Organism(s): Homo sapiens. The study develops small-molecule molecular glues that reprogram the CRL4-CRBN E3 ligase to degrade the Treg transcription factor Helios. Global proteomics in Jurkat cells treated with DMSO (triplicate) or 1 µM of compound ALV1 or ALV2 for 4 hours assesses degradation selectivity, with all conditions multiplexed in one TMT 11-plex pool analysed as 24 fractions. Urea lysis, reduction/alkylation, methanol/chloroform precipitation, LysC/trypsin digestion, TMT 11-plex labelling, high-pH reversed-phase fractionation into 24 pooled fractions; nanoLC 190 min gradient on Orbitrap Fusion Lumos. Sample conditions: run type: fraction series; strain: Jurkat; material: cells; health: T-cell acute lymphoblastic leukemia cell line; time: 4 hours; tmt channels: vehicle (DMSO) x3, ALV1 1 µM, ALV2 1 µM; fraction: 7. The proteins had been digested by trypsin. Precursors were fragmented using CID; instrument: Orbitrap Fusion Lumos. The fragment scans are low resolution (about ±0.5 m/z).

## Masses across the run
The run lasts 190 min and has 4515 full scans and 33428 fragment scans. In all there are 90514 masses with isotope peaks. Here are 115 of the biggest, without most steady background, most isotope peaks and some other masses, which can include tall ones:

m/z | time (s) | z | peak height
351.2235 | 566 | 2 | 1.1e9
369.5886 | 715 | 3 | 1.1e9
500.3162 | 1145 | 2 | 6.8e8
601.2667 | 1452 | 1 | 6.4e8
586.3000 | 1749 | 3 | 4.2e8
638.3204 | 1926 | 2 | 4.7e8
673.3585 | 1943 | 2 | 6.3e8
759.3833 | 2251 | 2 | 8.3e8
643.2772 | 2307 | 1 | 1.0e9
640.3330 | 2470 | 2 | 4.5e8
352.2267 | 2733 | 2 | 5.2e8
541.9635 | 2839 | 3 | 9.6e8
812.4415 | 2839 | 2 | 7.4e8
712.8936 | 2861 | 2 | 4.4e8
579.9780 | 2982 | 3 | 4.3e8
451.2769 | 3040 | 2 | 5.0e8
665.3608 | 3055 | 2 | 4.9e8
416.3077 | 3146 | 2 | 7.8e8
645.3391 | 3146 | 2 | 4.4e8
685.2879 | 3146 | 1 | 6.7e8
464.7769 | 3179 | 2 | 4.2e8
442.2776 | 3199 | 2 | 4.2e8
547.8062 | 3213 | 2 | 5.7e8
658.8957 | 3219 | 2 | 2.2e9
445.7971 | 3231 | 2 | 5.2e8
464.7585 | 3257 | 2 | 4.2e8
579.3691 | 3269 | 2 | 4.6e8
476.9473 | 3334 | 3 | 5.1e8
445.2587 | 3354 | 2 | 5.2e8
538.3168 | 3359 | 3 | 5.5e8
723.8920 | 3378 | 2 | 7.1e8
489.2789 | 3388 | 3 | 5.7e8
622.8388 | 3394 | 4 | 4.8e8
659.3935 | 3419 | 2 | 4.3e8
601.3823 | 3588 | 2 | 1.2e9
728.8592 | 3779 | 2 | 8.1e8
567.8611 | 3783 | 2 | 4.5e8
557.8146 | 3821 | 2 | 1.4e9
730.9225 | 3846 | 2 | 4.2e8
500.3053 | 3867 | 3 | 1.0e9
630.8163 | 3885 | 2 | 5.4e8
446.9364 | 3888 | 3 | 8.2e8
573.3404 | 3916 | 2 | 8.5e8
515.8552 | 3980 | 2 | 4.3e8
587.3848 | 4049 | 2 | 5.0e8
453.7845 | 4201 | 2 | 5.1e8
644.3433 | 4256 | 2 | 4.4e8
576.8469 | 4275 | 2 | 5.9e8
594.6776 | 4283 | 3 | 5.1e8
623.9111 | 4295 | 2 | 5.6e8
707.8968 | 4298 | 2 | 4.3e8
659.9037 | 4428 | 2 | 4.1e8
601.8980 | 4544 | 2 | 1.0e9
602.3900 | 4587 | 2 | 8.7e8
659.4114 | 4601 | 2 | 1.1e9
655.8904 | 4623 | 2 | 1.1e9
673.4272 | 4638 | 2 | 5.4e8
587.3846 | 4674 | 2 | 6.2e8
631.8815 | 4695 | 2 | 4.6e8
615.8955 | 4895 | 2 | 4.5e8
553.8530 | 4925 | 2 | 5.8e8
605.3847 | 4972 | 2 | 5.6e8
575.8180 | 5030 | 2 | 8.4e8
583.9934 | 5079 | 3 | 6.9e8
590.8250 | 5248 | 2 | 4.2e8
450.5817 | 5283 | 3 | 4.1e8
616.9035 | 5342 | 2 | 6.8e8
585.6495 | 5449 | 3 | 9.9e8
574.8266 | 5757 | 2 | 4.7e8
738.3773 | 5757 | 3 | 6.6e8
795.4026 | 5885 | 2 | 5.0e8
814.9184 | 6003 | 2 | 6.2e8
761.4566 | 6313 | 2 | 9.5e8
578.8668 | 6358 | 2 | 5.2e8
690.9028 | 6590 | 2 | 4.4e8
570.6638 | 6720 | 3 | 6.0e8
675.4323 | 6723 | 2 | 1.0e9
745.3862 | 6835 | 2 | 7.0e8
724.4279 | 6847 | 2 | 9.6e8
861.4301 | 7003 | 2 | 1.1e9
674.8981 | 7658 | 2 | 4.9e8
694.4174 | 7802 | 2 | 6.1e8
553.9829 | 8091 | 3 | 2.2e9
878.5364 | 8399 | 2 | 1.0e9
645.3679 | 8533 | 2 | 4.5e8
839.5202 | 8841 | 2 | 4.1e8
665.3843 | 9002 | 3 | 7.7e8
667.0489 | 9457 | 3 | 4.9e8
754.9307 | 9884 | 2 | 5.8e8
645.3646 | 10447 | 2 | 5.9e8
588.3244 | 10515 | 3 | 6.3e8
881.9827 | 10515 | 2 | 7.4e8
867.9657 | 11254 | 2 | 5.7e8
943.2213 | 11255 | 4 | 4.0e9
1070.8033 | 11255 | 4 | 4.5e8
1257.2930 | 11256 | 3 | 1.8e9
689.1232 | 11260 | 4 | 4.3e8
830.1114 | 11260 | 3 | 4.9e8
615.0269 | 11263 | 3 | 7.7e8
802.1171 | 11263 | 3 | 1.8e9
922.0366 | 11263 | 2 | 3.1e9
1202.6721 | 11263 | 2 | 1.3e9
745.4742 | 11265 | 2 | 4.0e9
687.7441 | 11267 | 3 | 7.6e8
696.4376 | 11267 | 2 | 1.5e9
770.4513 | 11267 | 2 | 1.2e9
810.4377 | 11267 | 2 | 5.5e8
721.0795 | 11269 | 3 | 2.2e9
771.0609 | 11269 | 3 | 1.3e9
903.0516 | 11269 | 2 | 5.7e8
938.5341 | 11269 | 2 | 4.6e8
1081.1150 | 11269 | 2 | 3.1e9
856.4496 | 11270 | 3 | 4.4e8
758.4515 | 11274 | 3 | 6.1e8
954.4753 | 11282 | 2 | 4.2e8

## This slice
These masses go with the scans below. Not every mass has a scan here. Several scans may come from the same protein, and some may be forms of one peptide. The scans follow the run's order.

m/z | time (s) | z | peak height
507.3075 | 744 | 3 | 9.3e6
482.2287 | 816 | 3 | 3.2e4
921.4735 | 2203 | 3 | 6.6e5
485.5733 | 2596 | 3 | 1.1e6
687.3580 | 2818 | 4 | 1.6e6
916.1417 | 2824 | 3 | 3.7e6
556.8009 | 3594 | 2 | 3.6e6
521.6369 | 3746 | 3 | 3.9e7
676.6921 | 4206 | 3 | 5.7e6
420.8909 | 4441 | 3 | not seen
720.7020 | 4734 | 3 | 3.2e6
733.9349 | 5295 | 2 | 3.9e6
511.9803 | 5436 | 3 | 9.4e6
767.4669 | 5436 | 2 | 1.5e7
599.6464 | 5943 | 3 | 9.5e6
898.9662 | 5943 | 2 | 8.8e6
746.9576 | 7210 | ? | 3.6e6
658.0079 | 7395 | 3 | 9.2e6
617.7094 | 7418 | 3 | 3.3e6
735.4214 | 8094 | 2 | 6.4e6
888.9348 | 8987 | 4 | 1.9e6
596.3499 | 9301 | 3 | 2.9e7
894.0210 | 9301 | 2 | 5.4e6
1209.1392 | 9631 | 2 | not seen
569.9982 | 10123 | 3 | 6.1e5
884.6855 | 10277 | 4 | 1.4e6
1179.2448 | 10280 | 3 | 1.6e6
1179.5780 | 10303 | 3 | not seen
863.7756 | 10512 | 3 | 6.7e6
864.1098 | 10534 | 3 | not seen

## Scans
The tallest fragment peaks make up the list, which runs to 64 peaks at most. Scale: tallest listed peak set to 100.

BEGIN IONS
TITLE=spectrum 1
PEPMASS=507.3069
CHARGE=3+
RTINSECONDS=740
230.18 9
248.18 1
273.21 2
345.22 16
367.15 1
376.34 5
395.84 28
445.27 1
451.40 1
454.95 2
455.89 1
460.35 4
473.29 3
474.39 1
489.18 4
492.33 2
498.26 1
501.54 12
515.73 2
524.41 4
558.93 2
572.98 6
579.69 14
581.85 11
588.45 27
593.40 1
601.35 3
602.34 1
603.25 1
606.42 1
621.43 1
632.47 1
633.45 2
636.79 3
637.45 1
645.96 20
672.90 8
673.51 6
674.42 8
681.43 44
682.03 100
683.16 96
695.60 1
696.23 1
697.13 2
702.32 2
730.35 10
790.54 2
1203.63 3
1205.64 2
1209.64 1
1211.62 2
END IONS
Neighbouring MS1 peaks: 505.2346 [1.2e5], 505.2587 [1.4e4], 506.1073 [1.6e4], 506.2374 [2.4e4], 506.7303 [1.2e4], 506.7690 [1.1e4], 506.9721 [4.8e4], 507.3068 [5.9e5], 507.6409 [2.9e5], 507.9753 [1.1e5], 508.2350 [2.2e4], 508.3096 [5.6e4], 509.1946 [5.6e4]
First choice: (+229.16)-DQQEGK(+229.16)K(+229.16)
Confidence: 0.99
Marked peaks: 345.22 (b1) | 376.34 (y1) | 395.84 (y3²⁺) | 460.35 (y4²⁺) | 473.29 (b2) | 474.39 (b2 iso1) | 501.54 (precursor-H2O³⁺) | 524.41 (y5²⁺) | 572.98 (b6²⁺) | 579.69 (y6-H2O²⁺ or y6-NH3²⁺) | 588.45 (y6²⁺) | 601.35 (b3) | 602.34 (b3 iso1) | 730.35 (b4)

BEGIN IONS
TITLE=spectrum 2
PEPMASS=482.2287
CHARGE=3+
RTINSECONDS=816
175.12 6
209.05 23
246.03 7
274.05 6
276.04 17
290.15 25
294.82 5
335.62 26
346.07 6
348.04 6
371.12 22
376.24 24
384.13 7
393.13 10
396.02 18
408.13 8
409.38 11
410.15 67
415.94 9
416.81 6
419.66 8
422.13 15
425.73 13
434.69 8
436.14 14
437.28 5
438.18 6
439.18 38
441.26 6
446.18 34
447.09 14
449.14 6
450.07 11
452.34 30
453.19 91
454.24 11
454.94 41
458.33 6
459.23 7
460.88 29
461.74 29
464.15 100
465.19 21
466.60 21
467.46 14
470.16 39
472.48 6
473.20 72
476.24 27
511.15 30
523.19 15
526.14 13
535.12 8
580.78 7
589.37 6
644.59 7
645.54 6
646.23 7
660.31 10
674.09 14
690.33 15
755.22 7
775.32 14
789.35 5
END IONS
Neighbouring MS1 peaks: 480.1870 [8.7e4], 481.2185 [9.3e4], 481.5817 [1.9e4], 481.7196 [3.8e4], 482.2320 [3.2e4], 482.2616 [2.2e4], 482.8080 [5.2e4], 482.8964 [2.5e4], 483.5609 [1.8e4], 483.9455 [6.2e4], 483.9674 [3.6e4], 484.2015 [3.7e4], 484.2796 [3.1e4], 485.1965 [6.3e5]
First choice: (+229.16)-DEDADM(+15.99)M(+15.99)K(+229.16)
Confidence: 0.90
Marked peaks: 376.24 (y1) | 393.13 (y4²⁺) | 446.18 (a2) | 476.24 (precursor-H2O³⁺) | 523.19 (y2) | 589.37 (b3) | 660.31 (b4) | 775.32 (b5)

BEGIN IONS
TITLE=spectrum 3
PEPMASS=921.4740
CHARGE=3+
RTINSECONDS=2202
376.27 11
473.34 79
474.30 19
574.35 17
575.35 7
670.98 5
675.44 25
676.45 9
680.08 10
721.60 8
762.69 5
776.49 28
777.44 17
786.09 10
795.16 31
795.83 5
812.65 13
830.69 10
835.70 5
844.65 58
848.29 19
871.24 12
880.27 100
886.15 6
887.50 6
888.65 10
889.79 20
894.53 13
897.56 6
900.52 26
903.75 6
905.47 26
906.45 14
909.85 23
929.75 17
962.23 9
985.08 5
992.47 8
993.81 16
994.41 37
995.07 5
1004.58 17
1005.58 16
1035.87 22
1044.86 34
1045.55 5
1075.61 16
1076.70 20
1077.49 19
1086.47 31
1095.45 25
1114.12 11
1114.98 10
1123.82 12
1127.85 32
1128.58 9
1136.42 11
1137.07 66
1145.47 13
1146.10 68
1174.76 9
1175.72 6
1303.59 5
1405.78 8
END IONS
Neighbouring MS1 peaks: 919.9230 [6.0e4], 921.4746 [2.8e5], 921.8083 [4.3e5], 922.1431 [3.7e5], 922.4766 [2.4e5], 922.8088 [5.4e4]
First choice: (+229.16)-NASM(+15.99)NTQHGTATEVAVETTTPK(+229.16)
Confidence: 0.99
Marked peaks: 376.27 (y1) | 473.34 (y2) | 574.35 (y3) | 575.35 (y3 iso1) | 670.98 (b11-H2O²⁺) | 675.44 (y4) | 676.45 (y4 iso1) | 680.08 (b11²⁺) | 776.49 (y5) | 777.44 (y5 iso1) | 786.09 (b13-H2O²⁺) | 795.16 (b13²⁺) | 844.65 (b14²⁺) | 880.27 (b15²⁺) | 886.15 (y15²⁺) | 887.50 (y6-H2O) | 905.47 (y6) | 906.45 (y6 iso1) | 929.75 (b16²⁺) | 985.08 (b17-H2O²⁺) | 992.47 (b7) | 994.41 (b17²⁺) | 1004.58 (y7) | 1044.86 (b18²⁺) | 1075.61 (y8) | 1086.47 (b19-NH3²⁺ or b19-H2O²⁺) | 1095.45 (b19²⁺) | 1145.47 (b20²⁺) | 1174.76 (y9 or y20²⁺) | 1303.59 (y10)

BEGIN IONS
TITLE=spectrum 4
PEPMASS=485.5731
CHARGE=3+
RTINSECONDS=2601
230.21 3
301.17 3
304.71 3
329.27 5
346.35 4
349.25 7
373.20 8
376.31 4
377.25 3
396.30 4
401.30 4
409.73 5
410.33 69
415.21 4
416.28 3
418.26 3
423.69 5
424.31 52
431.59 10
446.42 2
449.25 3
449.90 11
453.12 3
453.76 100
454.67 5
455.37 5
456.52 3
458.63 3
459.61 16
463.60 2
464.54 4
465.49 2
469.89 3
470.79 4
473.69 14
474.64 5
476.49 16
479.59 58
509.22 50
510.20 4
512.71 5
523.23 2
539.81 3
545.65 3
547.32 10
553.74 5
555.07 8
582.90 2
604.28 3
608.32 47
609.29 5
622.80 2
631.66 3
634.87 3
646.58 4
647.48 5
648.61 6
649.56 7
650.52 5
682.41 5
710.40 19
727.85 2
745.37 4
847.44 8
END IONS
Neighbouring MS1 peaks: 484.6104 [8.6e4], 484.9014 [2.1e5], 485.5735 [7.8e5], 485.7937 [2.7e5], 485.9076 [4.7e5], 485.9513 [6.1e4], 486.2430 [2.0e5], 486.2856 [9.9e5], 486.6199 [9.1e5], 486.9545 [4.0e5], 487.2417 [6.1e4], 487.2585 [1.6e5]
First choice: (+229.16)-VW(+31.99)YHVC(+57.02)SSR
Confidence: 0.90
Marked peaks: 329.27 (b1) | 349.25 (y3) | 373.20 (y6²⁺) | 424.31 (b4²⁺) | 473.69 (b5²⁺) | 479.59 (precursor-H2O³⁺) | 509.22 (y4) | 510.20 (y4 iso1) | 547.32 (b2) | 553.74 (b6²⁺) | 608.32 (y5) | 609.29 (y5 iso1) | 682.41 (a3) | 710.40 (b3) | 745.37 (y6) | 847.44 (b4)

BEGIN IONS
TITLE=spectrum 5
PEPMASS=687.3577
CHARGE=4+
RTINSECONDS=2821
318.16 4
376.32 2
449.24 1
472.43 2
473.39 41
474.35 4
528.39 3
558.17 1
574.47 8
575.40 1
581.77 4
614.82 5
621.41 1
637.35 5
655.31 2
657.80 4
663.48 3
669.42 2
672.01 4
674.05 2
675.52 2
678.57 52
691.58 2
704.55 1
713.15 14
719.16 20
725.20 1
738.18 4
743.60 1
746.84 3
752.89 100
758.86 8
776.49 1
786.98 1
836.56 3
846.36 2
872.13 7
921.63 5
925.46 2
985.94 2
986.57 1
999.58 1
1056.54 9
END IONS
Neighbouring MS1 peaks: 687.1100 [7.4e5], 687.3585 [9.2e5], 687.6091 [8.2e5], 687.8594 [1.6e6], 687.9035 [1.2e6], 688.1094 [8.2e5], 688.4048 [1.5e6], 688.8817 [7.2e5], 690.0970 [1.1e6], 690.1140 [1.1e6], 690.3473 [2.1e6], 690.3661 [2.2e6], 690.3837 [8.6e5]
Compared with scan 3, the neutral mass is about 16.00 Da lighter. Shared peaks include scan 3's y1, y2 and y3. Shifted by that mass, divided by the ion's charge: that scan's b11²⁺ to 672.01, b14²⁺ to 836.56, b15²⁺ to 872.13, b16²⁺ to 921.63.
First choice: (+229.16)-NASMNTQHGTATEVAVETTTPK(+229.16)
Confidence: 0.99
Marked peaks: 376.32 (y1) | 473.39 (y2) | 574.47 (y3) | 575.40 (y3 iso1) | 672.01 (b11²⁺) | 713.15 (b12-H2O²⁺) | 836.56 (b14²⁺) | 872.13 (b15²⁺) | 921.63 (b16²⁺)

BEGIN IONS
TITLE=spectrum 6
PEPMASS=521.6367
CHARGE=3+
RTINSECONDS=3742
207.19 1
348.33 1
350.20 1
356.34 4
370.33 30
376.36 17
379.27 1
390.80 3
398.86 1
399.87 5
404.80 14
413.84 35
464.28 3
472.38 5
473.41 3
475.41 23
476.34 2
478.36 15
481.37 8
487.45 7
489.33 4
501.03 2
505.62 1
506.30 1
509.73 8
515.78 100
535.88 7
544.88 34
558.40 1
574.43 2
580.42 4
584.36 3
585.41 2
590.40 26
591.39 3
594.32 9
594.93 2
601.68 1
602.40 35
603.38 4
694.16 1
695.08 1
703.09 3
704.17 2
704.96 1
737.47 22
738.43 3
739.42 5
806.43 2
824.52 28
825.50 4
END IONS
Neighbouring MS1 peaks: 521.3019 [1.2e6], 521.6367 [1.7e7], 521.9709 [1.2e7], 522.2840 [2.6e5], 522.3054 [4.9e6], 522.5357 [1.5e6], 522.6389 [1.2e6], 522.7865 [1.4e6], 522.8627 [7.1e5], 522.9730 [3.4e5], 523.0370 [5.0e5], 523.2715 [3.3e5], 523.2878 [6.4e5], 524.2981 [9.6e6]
First choice: (+229.16)-SATLHSFDVK(+229.16)
Confidence: 0.99
Marked peaks: 370.33 (b5²⁺ or b2-H2O) | 376.36 (y1) | 404.80 (b6-H2O²⁺) | 413.84 (b6²⁺) | 475.41 (y2) | 476.34 (y2 iso1) | 478.36 (b7-H2O²⁺) | 481.37 (y6²⁺) | 487.45 (b7²⁺) | 489.33 (b3) | 515.78 (precursor-H2O³⁺) | 535.88 (b8-H2O²⁺) | 544.88 (b8²⁺) | 584.36 (b4-H2O) | 590.40 (y3) | 591.39 (y3 iso1) | 594.32 (b9²⁺) | 602.40 (b4) | 603.38 (b4 iso1) | 737.47 (y4) | 738.43 (y4 iso1) | 739.42 (b5) | 824.52 (y5) | 825.50 (y5 iso1)

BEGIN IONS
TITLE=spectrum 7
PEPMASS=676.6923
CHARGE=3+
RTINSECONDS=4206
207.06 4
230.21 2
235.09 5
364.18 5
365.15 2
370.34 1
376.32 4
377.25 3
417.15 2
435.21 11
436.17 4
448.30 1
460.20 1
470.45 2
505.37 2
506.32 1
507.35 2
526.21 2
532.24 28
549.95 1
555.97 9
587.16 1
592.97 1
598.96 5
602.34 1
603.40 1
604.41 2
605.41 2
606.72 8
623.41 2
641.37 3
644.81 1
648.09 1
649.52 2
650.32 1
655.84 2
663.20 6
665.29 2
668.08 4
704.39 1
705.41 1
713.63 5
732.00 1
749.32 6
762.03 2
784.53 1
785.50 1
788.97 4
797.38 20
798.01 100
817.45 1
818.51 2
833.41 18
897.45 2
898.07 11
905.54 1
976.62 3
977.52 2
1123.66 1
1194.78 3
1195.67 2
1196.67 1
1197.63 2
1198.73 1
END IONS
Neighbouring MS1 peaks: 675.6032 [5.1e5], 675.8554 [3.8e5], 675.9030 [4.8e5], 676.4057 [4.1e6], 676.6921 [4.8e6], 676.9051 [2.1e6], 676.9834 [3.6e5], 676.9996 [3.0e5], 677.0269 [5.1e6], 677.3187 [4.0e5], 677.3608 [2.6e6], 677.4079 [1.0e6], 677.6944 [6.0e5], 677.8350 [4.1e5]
First choice: SFEAPATINSASLHPEK(+229.16)
Confidence: 0.99
Marked peaks: 207.06 (a2) | 235.09 (b2) | 364.18 (b3) | 365.15 (b3 iso1) | 376.32 (y1) | 435.21 (b4) | 436.17 (b4 iso1) | 505.37 (y2) | 532.24 (b5) | 555.97 (y14³⁺) | 606.72 (y9²⁺) | 797.38 (y13²⁺) | 817.45 (b8) | 833.41 (y14²⁺) | 897.45 (y15²⁺)

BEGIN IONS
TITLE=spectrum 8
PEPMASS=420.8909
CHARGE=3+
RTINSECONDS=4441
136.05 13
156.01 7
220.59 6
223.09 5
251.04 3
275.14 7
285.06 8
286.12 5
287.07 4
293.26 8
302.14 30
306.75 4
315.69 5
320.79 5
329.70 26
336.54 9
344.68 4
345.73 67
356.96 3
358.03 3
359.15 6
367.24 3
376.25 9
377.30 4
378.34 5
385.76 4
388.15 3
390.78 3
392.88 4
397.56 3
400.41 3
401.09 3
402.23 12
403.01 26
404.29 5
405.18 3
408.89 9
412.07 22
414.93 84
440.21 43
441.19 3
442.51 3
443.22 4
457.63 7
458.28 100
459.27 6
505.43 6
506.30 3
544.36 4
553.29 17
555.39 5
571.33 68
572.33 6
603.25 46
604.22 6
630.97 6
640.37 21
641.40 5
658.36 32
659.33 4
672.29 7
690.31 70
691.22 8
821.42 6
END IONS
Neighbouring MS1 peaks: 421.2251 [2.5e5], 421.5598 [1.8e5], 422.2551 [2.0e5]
First choice: (+229.16)-EVLSYFHH
Confidence: 0.99
Marked peaks: 136.05 (imm. Y) | 156.01 (y1) | 275.14 (y2-H2O) | 302.14 (y4²⁺) | 329.70 (b4²⁺) | 336.54 (y5-H2O²⁺) | 345.73 (y5²⁺) | 359.15 (b1) | 402.23 (y6²⁺ or b5-H2O²⁺) | 414.93 (precursor-H2O³⁺) | 440.21 (y3) | 441.19 (y3 iso1) | 458.28 (b2) | 459.27 (b2 iso1) | 553.29 (b7²⁺ or b3-H2O) | 571.33 (b3) | 572.33 (b3 iso1) | 603.25 (y4) | 604.22 (y4 iso1) | 640.37 (b4-H2O) | 641.40 (b4-H2O iso1) | 658.36 (b4) | 659.33 (b4 iso1) | 690.31 (y5) | 691.22 (y5 iso1) | 821.42 (b5)

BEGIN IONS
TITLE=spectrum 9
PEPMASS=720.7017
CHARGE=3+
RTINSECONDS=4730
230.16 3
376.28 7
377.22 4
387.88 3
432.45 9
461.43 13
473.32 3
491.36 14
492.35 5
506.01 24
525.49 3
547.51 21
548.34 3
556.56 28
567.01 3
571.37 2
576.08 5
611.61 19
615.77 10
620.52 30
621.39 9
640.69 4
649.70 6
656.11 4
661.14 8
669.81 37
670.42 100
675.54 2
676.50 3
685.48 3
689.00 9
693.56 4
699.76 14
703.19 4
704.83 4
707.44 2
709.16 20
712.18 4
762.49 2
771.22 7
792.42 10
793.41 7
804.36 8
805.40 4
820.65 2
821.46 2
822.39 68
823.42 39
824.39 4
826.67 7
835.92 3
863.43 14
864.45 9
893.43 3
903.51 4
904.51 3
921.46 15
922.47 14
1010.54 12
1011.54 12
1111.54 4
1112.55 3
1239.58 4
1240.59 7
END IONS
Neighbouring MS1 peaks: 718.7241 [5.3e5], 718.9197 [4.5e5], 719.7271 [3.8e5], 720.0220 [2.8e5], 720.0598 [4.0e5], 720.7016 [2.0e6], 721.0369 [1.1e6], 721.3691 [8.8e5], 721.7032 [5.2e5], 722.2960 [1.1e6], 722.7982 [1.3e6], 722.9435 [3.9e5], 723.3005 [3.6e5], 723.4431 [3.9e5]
First choice: no confident match

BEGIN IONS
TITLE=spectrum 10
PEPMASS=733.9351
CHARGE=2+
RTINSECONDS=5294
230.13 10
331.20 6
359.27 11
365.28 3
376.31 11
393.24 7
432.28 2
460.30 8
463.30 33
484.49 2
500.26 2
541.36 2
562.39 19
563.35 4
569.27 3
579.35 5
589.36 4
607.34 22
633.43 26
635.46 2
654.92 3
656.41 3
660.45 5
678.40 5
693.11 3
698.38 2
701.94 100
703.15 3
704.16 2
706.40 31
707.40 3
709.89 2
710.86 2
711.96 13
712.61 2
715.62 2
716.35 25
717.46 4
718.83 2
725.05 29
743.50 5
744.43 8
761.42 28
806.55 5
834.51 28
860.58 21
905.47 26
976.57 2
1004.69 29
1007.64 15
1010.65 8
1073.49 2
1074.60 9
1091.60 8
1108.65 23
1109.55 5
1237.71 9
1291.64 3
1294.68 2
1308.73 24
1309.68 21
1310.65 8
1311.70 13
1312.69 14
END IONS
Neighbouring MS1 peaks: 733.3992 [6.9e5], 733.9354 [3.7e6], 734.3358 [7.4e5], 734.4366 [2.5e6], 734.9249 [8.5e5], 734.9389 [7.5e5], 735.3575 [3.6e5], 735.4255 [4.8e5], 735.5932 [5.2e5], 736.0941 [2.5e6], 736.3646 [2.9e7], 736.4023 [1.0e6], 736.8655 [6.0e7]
First choice: (+229.16)-ETFVQAVSK(+229.16)
Confidence: 0.99
Marked peaks: 331.20 (a1) | 359.27 (b1) | 376.31 (y1) | 432.28 (a2) | 460.30 (b2) | 463.30 (y2) | 562.39 (y3) | 563.35 (y3 iso1) | 579.35 (a3) | 589.36 (b3-H2O) | 607.34 (b3) | 633.43 (y4) | 678.40 (a4) | 706.40 (b4) | 707.40 (b4 iso1) | 725.05 (precursor-H2O²⁺) | 743.50 (y5-H2O) | 744.43 (y5-NH3) | 761.42 (y5) | 806.55 (a5) | 834.51 (b5) | 860.58 (y6) | 905.47 (b6) | 976.57 (a7) | 1004.69 (b7) | 1007.64 (y7) | 1074.60 (b8-NH3) | 1091.60 (b8) | 1108.65 (y8) | 1109.55 (y8 iso1)

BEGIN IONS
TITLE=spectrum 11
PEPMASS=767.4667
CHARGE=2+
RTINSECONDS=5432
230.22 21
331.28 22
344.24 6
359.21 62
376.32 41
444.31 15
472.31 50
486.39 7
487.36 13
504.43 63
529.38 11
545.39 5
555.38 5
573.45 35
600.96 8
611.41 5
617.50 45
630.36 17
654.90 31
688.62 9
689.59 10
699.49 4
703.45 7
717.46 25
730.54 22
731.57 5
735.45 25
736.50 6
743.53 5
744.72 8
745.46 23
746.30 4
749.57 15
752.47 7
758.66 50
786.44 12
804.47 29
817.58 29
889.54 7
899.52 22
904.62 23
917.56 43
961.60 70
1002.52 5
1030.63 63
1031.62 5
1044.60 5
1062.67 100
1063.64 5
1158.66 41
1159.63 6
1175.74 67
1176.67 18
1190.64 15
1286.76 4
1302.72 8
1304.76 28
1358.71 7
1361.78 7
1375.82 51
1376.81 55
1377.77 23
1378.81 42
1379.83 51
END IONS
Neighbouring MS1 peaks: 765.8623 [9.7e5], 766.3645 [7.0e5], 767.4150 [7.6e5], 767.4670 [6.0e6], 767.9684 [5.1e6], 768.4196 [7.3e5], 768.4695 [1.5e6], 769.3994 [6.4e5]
First choice: (+229.16)-EITGSSLIQK(+229.16)
Confidence: 0.99
Marked peaks: 331.28 (a1) | 359.21 (b1) | 376.32 (y1) | 444.31 (a2) | 472.31 (b2) | 486.39 (y2-H2O) | 487.36 (y2-NH3) | 504.43 (y2) | 545.39 (a3) | 555.38 (b3-H2O) | 573.45 (b3) | 617.50 (y3) | 630.36 (b4) | 699.49 (b5-H2O) | 717.46 (b5) | 730.54 (y4) | 731.57 (y4 iso1) | 758.66 (precursor-H2O²⁺) | 786.44 (b6-H2O) | 804.47 (b6) | 817.58 (y5) | 889.54 (a7) | 899.52 (b7-H2O) | 904.62 (y6) | 917.56 (b7) | 961.60 (y7) | 1030.63 (b8) | 1031.62 (b8 iso1) | 1044.60 (y8-H2O) | 1062.67 (y8) | 1063.64 (y8 iso1) | 1158.66 (b9) | 1159.63 (b9 iso1) | 1175.74 (y9) | 1176.67 (y9 iso1)

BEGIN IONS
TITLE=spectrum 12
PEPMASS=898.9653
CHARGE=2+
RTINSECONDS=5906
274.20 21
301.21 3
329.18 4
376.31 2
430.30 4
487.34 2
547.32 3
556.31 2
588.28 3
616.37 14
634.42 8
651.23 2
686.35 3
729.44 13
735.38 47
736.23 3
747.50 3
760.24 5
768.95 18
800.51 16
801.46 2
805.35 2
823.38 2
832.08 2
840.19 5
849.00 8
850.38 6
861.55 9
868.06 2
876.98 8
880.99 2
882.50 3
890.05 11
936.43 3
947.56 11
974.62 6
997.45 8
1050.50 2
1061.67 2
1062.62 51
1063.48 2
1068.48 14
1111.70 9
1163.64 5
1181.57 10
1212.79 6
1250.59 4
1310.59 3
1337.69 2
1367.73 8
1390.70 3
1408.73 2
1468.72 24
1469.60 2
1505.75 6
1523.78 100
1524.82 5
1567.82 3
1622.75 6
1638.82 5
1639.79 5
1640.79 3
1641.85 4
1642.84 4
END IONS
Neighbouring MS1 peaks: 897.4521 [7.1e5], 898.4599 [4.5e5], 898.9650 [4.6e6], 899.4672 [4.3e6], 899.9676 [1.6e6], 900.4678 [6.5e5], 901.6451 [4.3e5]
First choice: (+229.16)-VTGELAFDTSSADVR
Confidence: 0.99
Marked peaks: 274.20 (y2) | 301.21 (a1) | 329.18 (b1) | 430.30 (b2) | 487.34 (b3) | 547.32 (y5) | 588.28 (a4) | 616.37 (b4) | 634.42 (y6) | 729.44 (b5) | 735.38 (y7) | 736.23 (y7 iso1) | 800.51 (b6) | 801.46 (b6 iso1) | 850.38 (y8) | 890.05 (precursor-H2O²⁺) | 947.56 (b7) | 997.45 (y9) | 1050.50 (y10-H2O) | 1062.62 (b8) | 1063.48 (b8 iso1) | 1068.48 (y10) | 1163.64 (b9) | 1181.57 (y11) | 1250.59 (b10) | 1310.59 (y12) | 1337.69 (b11) | 1367.73 (y13) | 1390.70 (b12-H2O) | 1408.73 (b12) | 1468.72 (y14) | 1469.60 (y14 iso1) | 1505.75 (b13-H2O) | 1523.78 (b13) | 1524.82 (b13 iso1) | 1622.75 (b14)

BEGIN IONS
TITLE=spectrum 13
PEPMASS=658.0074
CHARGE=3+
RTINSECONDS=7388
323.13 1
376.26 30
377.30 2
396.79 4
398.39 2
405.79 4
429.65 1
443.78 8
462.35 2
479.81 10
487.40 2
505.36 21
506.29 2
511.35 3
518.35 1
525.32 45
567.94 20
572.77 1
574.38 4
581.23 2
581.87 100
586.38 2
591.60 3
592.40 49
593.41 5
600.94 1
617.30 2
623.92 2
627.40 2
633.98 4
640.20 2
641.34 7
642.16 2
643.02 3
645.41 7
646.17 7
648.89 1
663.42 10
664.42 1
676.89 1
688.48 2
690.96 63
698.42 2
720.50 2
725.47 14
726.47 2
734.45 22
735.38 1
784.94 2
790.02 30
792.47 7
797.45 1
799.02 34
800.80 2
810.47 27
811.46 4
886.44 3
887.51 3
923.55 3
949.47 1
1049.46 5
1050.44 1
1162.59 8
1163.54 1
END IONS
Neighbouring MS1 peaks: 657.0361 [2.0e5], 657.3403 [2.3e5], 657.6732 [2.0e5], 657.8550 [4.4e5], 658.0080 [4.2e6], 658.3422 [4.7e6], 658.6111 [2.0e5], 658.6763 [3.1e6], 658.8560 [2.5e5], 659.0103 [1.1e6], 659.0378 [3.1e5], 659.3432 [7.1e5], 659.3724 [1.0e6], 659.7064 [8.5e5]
First choice: (+229.16)-HMEVC(+57.02)YIFASEK(+229.16)
Confidence: 0.99
Marked peaks: 376.26 (y1) | 377.30 (y1 iso1) | 405.79 (y5²⁺) | 443.78 (b5²⁺) | 487.40 (y2-H2O) | 505.36 (y2) | 506.29 (y2 iso1) | 525.32 (b6²⁺) | 574.38 (y3-H2O) | 581.87 (b7²⁺) | 592.40 (y3) | 593.41 (y3 iso1) | 645.41 (y4-H2O) | 663.42 (y4) | 664.42 (y4 iso1) | 690.96 (b9²⁺) | 725.47 (b10-H2O²⁺) | 734.45 (b10²⁺) | 790.02 (b11-H2O²⁺) | 792.47 (y5-H2O) | 799.02 (b11²⁺) | 810.47 (y5) | 811.46 (y5 iso1) | 886.44 (b5) | 923.55 (y6) | 1049.46 (b6) | 1050.44 (b6 iso1) | 1162.59 (b7) | 1163.54 (b7 iso1)

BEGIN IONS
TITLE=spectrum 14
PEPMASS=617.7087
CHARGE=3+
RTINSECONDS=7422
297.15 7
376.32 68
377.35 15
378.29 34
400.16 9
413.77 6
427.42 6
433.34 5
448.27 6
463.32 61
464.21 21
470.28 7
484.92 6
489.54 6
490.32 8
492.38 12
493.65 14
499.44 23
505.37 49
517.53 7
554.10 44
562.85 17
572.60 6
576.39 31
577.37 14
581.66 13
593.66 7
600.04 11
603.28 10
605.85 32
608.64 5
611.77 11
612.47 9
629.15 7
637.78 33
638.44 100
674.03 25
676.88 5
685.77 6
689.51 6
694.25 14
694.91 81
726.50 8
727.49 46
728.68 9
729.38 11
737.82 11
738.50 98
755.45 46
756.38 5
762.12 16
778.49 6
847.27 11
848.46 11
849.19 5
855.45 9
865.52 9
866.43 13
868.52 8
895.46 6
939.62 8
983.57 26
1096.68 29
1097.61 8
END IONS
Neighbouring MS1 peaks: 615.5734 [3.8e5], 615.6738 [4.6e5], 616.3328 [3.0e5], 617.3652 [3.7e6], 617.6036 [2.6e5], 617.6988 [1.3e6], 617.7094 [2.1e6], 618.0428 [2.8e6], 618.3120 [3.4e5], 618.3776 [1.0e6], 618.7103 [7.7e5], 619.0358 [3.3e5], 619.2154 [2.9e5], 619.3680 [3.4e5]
First choice: (+229.16)-VAVLDQQIHLEK(+229.16)
Confidence: 0.99
Marked peaks: 376.32 (y1) | 377.35 (y1 iso1) | 378.29 (y4²⁺) | 400.16 (b2) | 492.38 (b7²⁺) | 505.37 (y2) | 562.85 (y7²⁺) | 612.47 (b4) | 674.03 (b10²⁺) | 676.88 (y9²⁺) | 726.50 (y10²⁺) | 727.49 (b5) | 728.68 (b5 iso1) | 738.50 (b11²⁺) | 755.45 (y4) | 756.38 (y4 iso1) | 762.12 (y11²⁺) | 855.45 (b6) | 868.52 (y5) | 983.57 (b7) | 1096.68 (b8) | 1097.61 (b8 iso1)

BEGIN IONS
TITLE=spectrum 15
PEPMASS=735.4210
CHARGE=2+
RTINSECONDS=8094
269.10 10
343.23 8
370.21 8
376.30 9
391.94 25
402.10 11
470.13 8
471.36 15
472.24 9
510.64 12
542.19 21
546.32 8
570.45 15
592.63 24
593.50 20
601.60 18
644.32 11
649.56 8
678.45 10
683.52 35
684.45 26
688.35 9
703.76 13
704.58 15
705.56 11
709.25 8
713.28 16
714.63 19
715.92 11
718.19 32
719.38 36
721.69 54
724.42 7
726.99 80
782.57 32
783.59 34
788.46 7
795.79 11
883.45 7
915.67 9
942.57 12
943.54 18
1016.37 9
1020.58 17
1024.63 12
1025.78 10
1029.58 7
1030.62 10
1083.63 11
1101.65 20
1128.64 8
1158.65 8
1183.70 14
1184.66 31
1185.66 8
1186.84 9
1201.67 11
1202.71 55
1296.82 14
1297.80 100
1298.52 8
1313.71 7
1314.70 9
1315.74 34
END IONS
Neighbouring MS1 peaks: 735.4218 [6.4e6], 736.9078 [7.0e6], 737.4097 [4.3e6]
First choice: (+229.16)-LQVIVC(+57.02)SATLH
Confidence: 0.99
Marked peaks: 269.10 (y2) | 343.23 (b1) | 370.21 (y3) | 471.36 (b2) | 570.45 (b3) | 683.52 (b4) | 688.35 (y6) | 782.57 (b5) | 883.45 (y8-NH3) | 942.57 (b6) | 1029.58 (b7) | 1083.63 (b8-NH3) | 1183.70 (b9-H2O) | 1184.66 (b9-NH3) | 1185.66 (b9-NH3 iso1) | 1201.67 (b9) | 1296.82 (b10-H2O) | 1297.80 (b10-NH3) | 1314.70 (b10)

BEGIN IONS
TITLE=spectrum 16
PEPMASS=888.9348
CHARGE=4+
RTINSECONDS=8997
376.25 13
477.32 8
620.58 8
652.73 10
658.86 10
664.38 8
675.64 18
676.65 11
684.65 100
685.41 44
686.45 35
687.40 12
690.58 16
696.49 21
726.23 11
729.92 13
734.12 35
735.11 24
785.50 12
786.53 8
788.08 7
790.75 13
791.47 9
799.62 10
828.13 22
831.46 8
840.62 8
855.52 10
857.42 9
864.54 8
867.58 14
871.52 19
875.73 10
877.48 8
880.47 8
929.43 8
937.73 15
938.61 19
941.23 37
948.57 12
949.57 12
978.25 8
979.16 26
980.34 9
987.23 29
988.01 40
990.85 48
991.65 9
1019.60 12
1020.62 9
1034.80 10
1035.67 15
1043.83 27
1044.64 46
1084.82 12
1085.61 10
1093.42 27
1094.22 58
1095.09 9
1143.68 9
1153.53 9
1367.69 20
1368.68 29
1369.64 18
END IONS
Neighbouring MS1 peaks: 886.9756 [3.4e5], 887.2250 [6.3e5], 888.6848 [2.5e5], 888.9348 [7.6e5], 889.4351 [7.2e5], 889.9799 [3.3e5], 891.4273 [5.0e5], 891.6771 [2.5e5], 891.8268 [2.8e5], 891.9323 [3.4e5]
First choice: (+229.16)-VSGSSDSVATM(+15.99)NSEEFVLVPQYADDNSTK(+229.16) with an M+1 precursor
Confidence: 0.80
Also possible: (+229.16)-VSGSSDSVATM(+15.99)N(+0.98)SEEFVLVPQYADDNSTK(+229.16) (confidence 0.05); anything else (confidence 0.15)
Deamidation and a 13C precursor both add about 1 Da.
Marked peaks (best match): 376.25 (y1) | 477.32 (y2) | 684.65 (y10²⁺) | 734.12 (y11²⁺) | 799.62 (b14²⁺) | 831.46 (b7-H2O) | 937.73 (b16²⁺) | 948.57 (b8) | 978.25 (y15²⁺ or b17-H2O²⁺) | 987.23 (b17²⁺) | 1019.60 (b9) | 1020.62 (b9 iso1) | 1043.83 (b18²⁺) | 1093.42 (b19²⁺) | 1367.69 (y10)

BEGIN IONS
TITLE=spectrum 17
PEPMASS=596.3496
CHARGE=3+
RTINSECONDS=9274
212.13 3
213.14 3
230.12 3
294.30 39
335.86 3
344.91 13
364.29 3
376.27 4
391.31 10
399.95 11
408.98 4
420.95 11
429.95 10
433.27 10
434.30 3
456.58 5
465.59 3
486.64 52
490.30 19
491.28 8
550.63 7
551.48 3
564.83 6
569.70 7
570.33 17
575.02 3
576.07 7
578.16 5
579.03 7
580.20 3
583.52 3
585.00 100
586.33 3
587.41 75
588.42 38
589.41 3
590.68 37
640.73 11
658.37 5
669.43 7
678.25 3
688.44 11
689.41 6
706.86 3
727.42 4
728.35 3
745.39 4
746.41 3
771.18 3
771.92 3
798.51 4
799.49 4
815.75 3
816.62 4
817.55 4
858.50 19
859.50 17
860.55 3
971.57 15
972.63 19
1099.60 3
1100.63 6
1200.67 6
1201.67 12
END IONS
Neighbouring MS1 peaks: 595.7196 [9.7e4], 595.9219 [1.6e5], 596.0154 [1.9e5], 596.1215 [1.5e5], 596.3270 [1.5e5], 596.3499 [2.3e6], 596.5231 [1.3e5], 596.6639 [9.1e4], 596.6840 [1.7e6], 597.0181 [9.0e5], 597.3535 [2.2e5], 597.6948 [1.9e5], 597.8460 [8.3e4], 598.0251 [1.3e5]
First choice: (+229.16)-ADLESLLQTPGGK(+229.16)
Confidence: 0.99
Marked peaks: 294.30 (y4²⁺) | 344.91 (y5²⁺) | 376.27 (y1) | 399.95 (y6-H2O²⁺) | 408.98 (y6²⁺) | 420.95 (b6-H2O²⁺) | 429.95 (b6²⁺) | 433.27 (y2) | 434.30 (y2 iso1) | 486.64 (b7²⁺) | 490.30 (y3) | 491.28 (y3 iso1) | 570.33 (y4-NH3) | 587.41 (y4) | 588.42 (y4 iso1) | 590.68 (precursor-H2O³⁺) | 658.37 (b4) | 688.44 (y5) | 689.41 (y5 iso1) | 727.42 (b5-H2O) | 745.39 (b5) | 798.51 (y6-H2O) | 799.49 (y6-NH3) | 816.62 (y6) | 858.50 (b6) | 971.57 (b7) | 1099.60 (b8) | 1200.67 (b9)

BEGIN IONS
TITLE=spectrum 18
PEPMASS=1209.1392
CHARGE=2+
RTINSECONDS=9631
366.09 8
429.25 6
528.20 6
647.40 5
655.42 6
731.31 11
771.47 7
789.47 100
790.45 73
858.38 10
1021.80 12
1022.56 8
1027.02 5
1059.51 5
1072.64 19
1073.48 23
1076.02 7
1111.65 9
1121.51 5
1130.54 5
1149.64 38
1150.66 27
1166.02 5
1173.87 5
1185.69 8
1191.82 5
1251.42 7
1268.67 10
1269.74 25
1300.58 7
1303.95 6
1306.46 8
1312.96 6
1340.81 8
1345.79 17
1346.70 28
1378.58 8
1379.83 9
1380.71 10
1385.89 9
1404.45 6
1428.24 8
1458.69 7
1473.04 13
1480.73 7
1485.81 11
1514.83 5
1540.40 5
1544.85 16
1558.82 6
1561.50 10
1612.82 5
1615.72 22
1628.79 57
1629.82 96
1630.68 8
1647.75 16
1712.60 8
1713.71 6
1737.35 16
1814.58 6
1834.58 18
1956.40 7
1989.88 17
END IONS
First choice: (+229.16)-AQPSSASYQPVPADPFAIVSR
Confidence: 0.90
Marked peaks: 429.25 (b2) | 789.47 (y7) | 858.38 (b7) | 1021.80 (b8) | 1072.64 (y10) | 1121.51 (a9) | 1149.64 (b9) | 1150.66 (b9 iso1) | 1268.67 (y12) | 1345.79 (b11) | 1378.58 (y13-H2O) | 1379.83 (y13-NH3) | 1485.81 (a13) | 1628.79 (b14) | 1629.82 (y15-NH3) | 1630.68 (y15-NH3 iso1)

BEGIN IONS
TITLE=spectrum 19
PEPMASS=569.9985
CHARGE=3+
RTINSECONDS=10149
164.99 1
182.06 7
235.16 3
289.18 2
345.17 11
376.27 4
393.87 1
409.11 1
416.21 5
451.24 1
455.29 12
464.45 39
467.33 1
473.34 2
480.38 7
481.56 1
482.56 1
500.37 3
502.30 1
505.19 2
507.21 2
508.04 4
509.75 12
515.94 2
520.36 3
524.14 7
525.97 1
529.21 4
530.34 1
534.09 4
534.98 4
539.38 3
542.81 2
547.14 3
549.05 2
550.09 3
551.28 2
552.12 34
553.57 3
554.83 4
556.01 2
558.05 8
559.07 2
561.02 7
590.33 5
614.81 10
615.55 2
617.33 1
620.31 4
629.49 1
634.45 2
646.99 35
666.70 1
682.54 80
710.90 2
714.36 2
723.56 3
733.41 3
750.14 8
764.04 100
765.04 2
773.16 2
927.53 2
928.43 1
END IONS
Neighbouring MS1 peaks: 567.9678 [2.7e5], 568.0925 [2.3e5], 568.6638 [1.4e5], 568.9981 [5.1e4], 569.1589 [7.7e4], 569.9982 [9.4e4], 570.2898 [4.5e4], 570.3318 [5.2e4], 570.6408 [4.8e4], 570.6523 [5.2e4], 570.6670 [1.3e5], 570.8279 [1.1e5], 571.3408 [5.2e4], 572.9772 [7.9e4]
First choice: (+229.16)-HLPPAALHLIAYY
Confidence: 0.99
Marked peaks: 182.06 (y1) | 345.17 (y2) | 416.21 (y3) | 455.29 (b11³⁺) | 480.38 (b2) | 481.56 (b2 iso1) | 509.75 (b12³⁺) | 529.21 (y4) | 530.34 (y4 iso1) | 534.09 (b8²⁺) | 590.33 (b9²⁺) | 614.81 (y11²⁺) | 646.99 (b10²⁺) | 682.54 (b11²⁺) | 764.04 (b12²⁺)

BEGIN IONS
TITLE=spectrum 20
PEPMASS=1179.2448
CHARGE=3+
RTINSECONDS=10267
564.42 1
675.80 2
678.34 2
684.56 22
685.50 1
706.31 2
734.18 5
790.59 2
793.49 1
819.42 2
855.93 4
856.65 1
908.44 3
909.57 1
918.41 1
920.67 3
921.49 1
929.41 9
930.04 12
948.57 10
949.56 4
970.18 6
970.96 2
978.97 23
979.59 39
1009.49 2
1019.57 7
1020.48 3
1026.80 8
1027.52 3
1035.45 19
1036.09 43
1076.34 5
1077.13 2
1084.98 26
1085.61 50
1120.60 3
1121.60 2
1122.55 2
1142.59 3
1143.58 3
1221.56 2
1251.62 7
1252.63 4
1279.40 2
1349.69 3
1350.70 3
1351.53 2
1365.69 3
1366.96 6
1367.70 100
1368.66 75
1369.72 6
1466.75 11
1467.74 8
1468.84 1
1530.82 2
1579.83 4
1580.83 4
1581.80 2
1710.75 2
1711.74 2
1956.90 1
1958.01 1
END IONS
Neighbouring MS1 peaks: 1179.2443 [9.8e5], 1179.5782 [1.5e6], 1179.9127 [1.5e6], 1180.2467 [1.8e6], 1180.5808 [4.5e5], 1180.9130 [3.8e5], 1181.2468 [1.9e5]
First choice: (+229.16)-VSGSSDSVATMNSEEFVLVPQYADDNSTK(+229.16)
Confidence: 0.99
Marked peaks: 564.42 (y3) | 684.56 (y10²⁺) | 790.59 (y12²⁺) | 793.49 (y5) | 855.93 (b15²⁺) | 908.44 (y6) | 909.57 (y6 iso1) | 929.41 (b16²⁺) | 948.57 (b8) | 949.56 (b8 iso1) | 978.97 (b17²⁺) | 979.59 (y7) | 1019.57 (b9) | 1020.48 (b9 iso1) | 1035.45 (b18²⁺) | 1084.98 (b19²⁺) | 1120.60 (b10) | 1121.60 (b10 iso1) | 1142.59 (y8) | 1143.58 (y8 iso1) | 1251.62 (b11) | 1349.69 (y10-H2O) | 1350.70 (y10-NH3) | 1351.53 (y10-NH3 iso1) | 1365.69 (b12) | 1367.70 (y10) | 1368.66 (y10 iso1) | 1466.75 (y11) | 1467.74 (y11 iso1) | 1579.83 (y12) | 1580.83 (b28²⁺) | 1581.80 (b14) | 1956.90 (b17) | 1958.01 (b17 iso1)

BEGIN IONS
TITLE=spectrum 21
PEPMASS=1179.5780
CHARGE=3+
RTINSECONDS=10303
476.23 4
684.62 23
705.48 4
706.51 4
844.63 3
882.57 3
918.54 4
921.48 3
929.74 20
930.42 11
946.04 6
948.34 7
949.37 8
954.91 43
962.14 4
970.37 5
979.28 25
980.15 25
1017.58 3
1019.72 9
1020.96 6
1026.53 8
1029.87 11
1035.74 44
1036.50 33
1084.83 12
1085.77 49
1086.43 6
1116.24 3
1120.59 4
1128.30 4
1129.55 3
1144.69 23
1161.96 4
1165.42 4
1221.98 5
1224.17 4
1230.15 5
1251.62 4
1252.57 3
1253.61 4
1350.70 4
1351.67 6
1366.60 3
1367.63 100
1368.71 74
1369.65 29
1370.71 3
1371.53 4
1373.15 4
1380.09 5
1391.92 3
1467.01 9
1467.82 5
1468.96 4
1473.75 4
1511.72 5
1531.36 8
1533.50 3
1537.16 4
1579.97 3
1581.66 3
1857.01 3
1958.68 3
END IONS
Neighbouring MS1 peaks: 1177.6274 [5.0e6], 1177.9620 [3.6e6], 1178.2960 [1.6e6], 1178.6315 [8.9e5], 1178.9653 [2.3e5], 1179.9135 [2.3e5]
First choice: (+229.16)-VSGSSDSVATMNSEEFVLVPQYADDNSTK(+229.16) with an M+1 precursor
Confidence: 0.85
Also possible: anything else (confidence 0.15)
Marked peaks: 684.62 (y10²⁺) | 929.74 (b16²⁺) | 930.42 (b8-H2O) | 948.34 (b8) | 979.28 (y7 or b17²⁺) | 1019.72 (b9) | 1026.53 (b18-H2O²⁺) | 1035.74 (b18²⁺) | 1084.83 (b19²⁺) | 1120.59 (b10) | 1251.62 (b11) | 1253.61 (y9-NH3) | 1350.70 (y10-NH3) | 1367.63 (y10) | 1368.71 (y10 iso1) | 1467.01 (y11) | 1467.82 (y11 iso1) | 1579.97 (y12) | 1581.66 (b14)

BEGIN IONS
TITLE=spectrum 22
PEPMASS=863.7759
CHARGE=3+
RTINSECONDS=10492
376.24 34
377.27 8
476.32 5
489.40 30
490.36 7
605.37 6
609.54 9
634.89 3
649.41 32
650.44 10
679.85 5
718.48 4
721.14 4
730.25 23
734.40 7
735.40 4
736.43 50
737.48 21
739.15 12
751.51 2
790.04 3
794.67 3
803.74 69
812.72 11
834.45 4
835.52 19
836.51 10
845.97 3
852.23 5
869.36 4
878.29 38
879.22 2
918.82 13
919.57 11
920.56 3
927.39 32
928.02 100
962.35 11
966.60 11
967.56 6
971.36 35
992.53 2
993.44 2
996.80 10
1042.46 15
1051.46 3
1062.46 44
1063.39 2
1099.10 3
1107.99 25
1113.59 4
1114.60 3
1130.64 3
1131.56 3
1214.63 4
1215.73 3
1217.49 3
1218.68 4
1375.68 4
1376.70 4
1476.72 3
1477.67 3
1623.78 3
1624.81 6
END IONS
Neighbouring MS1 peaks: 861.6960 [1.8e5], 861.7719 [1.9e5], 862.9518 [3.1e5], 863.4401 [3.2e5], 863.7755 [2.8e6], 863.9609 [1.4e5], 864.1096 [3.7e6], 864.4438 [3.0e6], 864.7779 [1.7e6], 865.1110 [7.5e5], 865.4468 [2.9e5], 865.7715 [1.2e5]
First choice: (+229.16)-FVEEQGPNSSATFMVSC(+57.02)LK(+229.16)
Confidence: 0.99
Marked peaks: 376.24 (y1) | 476.32 (b2) | 489.40 (y2) | 490.36 (y2 iso1) | 605.37 (b3) | 609.54 (b9²⁺) | 649.41 (y3) | 650.44 (y3 iso1) | 718.48 (y4-H2O) | 730.25 (y11²⁺ or b12-H2O²⁺) | 734.40 (b4) | 735.40 (b4 iso1) | 736.43 (y4) | 737.48 (y4 iso1) | 739.15 (b12²⁺) | 803.74 (b13-H2O²⁺) | 812.72 (b13²⁺) | 834.45 (a5) | 835.52 (y5) | 836.51 (y5 iso1) | 878.29 (b14²⁺) | 927.39 (b15²⁺) | 966.60 (y6) | 967.56 (y6 iso1) | 971.36 (b16²⁺) | 1042.46 (b17-H2O²⁺ or b17-NH3²⁺) | 1107.99 (b18²⁺) | 1130.64 (b8) | 1214.63 (y8) | 1215.73 (y8 iso1) | 1217.49 (b9) | 1375.68 (b11) | 1376.70 (b11 iso1) | 1476.72 (b12) | 1477.67 (b12 iso1) | 1623.78 (b13)

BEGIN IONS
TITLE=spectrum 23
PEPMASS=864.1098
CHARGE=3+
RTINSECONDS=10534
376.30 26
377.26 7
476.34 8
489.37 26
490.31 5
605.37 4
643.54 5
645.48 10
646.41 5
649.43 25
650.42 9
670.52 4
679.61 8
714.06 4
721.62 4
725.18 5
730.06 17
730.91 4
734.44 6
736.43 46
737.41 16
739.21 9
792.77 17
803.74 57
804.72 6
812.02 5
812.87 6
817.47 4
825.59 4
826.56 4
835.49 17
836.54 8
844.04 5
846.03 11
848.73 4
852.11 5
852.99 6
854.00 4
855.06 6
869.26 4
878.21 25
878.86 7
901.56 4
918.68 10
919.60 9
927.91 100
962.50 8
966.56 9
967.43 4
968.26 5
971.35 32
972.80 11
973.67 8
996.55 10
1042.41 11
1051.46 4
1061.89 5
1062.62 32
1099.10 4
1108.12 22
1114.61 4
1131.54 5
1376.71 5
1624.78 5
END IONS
Relative to scan 22, this peptide measures about 1.00 Da heavier. Recurring here: that scan's b14²⁺, b16²⁺, y1, y2, y3, y4, y5 and y6.
First choice: (+229.16)-FVEEQGPN(+0.98)SSATFMVSC(+57.02)LK(+229.16)
Confidence: 0.90
Marked peaks: 376.30 (y1) | 476.34 (b2) | 489.37 (y2) | 490.31 (y2 iso1) | 605.37 (b3) | 643.54 (y9²⁺) | 649.43 (y3) | 650.42 (y3 iso1) | 734.44 (b4) | 736.43 (y4) | 737.41 (y4 iso1) | 739.21 (b12²⁺) | 803.74 (b13-H2O²⁺) | 812.87 (b13²⁺) | 817.47 (y5-H2O) | 835.49 (y5) | 878.21 (b14²⁺) | 901.56 (b6-H2O) | 927.91 (b15²⁺) | 962.50 (b16-H2O²⁺) | 966.56 (y6) | 967.43 (y6 iso1) | 971.35 (b16²⁺) | 1042.41 (b17-H2O²⁺) | 1051.46 (b17²⁺) | 1114.61 (b8-NH3) | 1131.54 (b8) | 1376.71 (b11) | 1624.78 (b13)

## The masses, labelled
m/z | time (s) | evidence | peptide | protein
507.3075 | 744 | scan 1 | (+229.16)-DQQEGK(+229.16)K(+229.16) | DDX1
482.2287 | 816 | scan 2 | (+229.16)-DEDADM(+15.99)M(+15.99)K(+229.16) | C9orf78
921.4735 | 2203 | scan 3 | (+229.16)-NASM(+15.99)NTQHGTATEVAVETTTPK(+229.16) | BAZ1B
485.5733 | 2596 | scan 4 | (+229.16)-VW(+31.99)YHVC(+57.02)SSR | DDX1
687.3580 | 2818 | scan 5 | (+229.16)-NASMNTQHGTATEVAVETTTPK(+229.16) | BAZ1B
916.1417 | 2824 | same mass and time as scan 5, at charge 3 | (+229.16)-NASMNTQHGTATEVAVETTTPK(+229.16) | BAZ1B
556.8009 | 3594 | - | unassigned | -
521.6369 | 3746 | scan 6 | (+229.16)-SATLHSFDVK(+229.16) | DDX1
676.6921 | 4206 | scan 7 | SFEAPATINSASLHPEK(+229.16) | STRAP
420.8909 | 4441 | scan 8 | (+229.16)-EVLSYFHH | NCAPG2
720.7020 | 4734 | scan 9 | unassigned | -
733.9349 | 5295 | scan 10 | (+229.16)-ETFVQAVSK(+229.16) | NCAPG2
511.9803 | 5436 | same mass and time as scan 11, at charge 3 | (+229.16)-EITGSSLIQK(+229.16) | NCAPG2
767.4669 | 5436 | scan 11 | (+229.16)-EITGSSLIQK(+229.16) | NCAPG2
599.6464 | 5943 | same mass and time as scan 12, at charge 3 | (+229.16)-VTGELAFDTSSADVR | NCAPG2
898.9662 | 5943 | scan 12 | (+229.16)-VTGELAFDTSSADVR | NCAPG2
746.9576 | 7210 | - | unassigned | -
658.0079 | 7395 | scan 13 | (+229.16)-HMEVC(+57.02)YIFASEK(+229.16) | GEMIN4
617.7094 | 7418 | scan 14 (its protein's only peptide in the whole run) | (+229.16)-VAVLDQQIHLEK(+229.16) | TEDC2 (rests on one peptide)
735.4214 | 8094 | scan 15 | (+229.16)-LQVIVC(+57.02)SATLH | DDX1
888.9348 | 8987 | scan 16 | (+229.16)-VSGSSDSVATM(+15.99)NSEEFVLVPQYADDNSTK(+229.16) with an M+1 precursor (uncertain) | RABGAP1L
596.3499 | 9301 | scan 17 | (+229.16)-ADLESLLQTPGGK(+229.16) | NCAPG2
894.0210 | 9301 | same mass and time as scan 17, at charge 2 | (+229.16)-ADLESLLQTPGGK(+229.16) | NCAPG2
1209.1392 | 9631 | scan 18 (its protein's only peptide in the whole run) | (+229.16)-AQPSSASYQPVPADPFAIVSR | AMOT (rests on one peptide)
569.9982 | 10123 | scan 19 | (+229.16)-HLPPAALHLIAYY | BAZ1B
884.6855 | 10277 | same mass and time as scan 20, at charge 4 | (+229.16)-VSGSSDSVATMNSEEFVLVPQYADDNSTK(+229.16) | RABGAP1L
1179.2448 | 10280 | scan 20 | (+229.16)-VSGSSDSVATMNSEEFVLVPQYADDNSTK(+229.16) | RABGAP1L
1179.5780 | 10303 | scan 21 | (+229.16)-VSGSSDSVATMNSEEFVLVPQYADDNSTK(+229.16) with an M+1 precursor | RABGAP1L
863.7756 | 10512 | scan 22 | (+229.16)-FVEEQGPNSSATFMVSC(+57.02)LK(+229.16) | GEMIN4
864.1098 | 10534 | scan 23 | (+229.16)-FVEEQGPN(+0.98)SSATFMVSC(+57.02)LK(+229.16) | GEMIN4

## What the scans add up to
- Scans 1, 4, 6 and 15: 4 peptides of ATP-dependent RNA helicase DDX1 (DDX1, Q92499). These scans cover residues 70-76, 401-416 and 626-634 of its 740 residues.
- Scans 3, 5 and 19: 2 peptides of Tyrosine-protein kinase BAZ1B (BAZ1B, Q9UIG0). These scans cover residues 470-482 and 964-985 of its 1483 residues.
- Scans 8, 10, 11, 12 and 17: 5 peptides of Condensin-2 complex subunit G2 (NCAPG2, Q86XI2). These scans cover residues 5-13, 308-315, 423-437, 797-809 and 931-940 of its 1143 residues.
- Scans 13, 22 and 23: 2 peptides of Gem-associated protein 4 (GEMIN4, P57678). These scans cover residues 418-429 and 590-608 of its 1058 residues.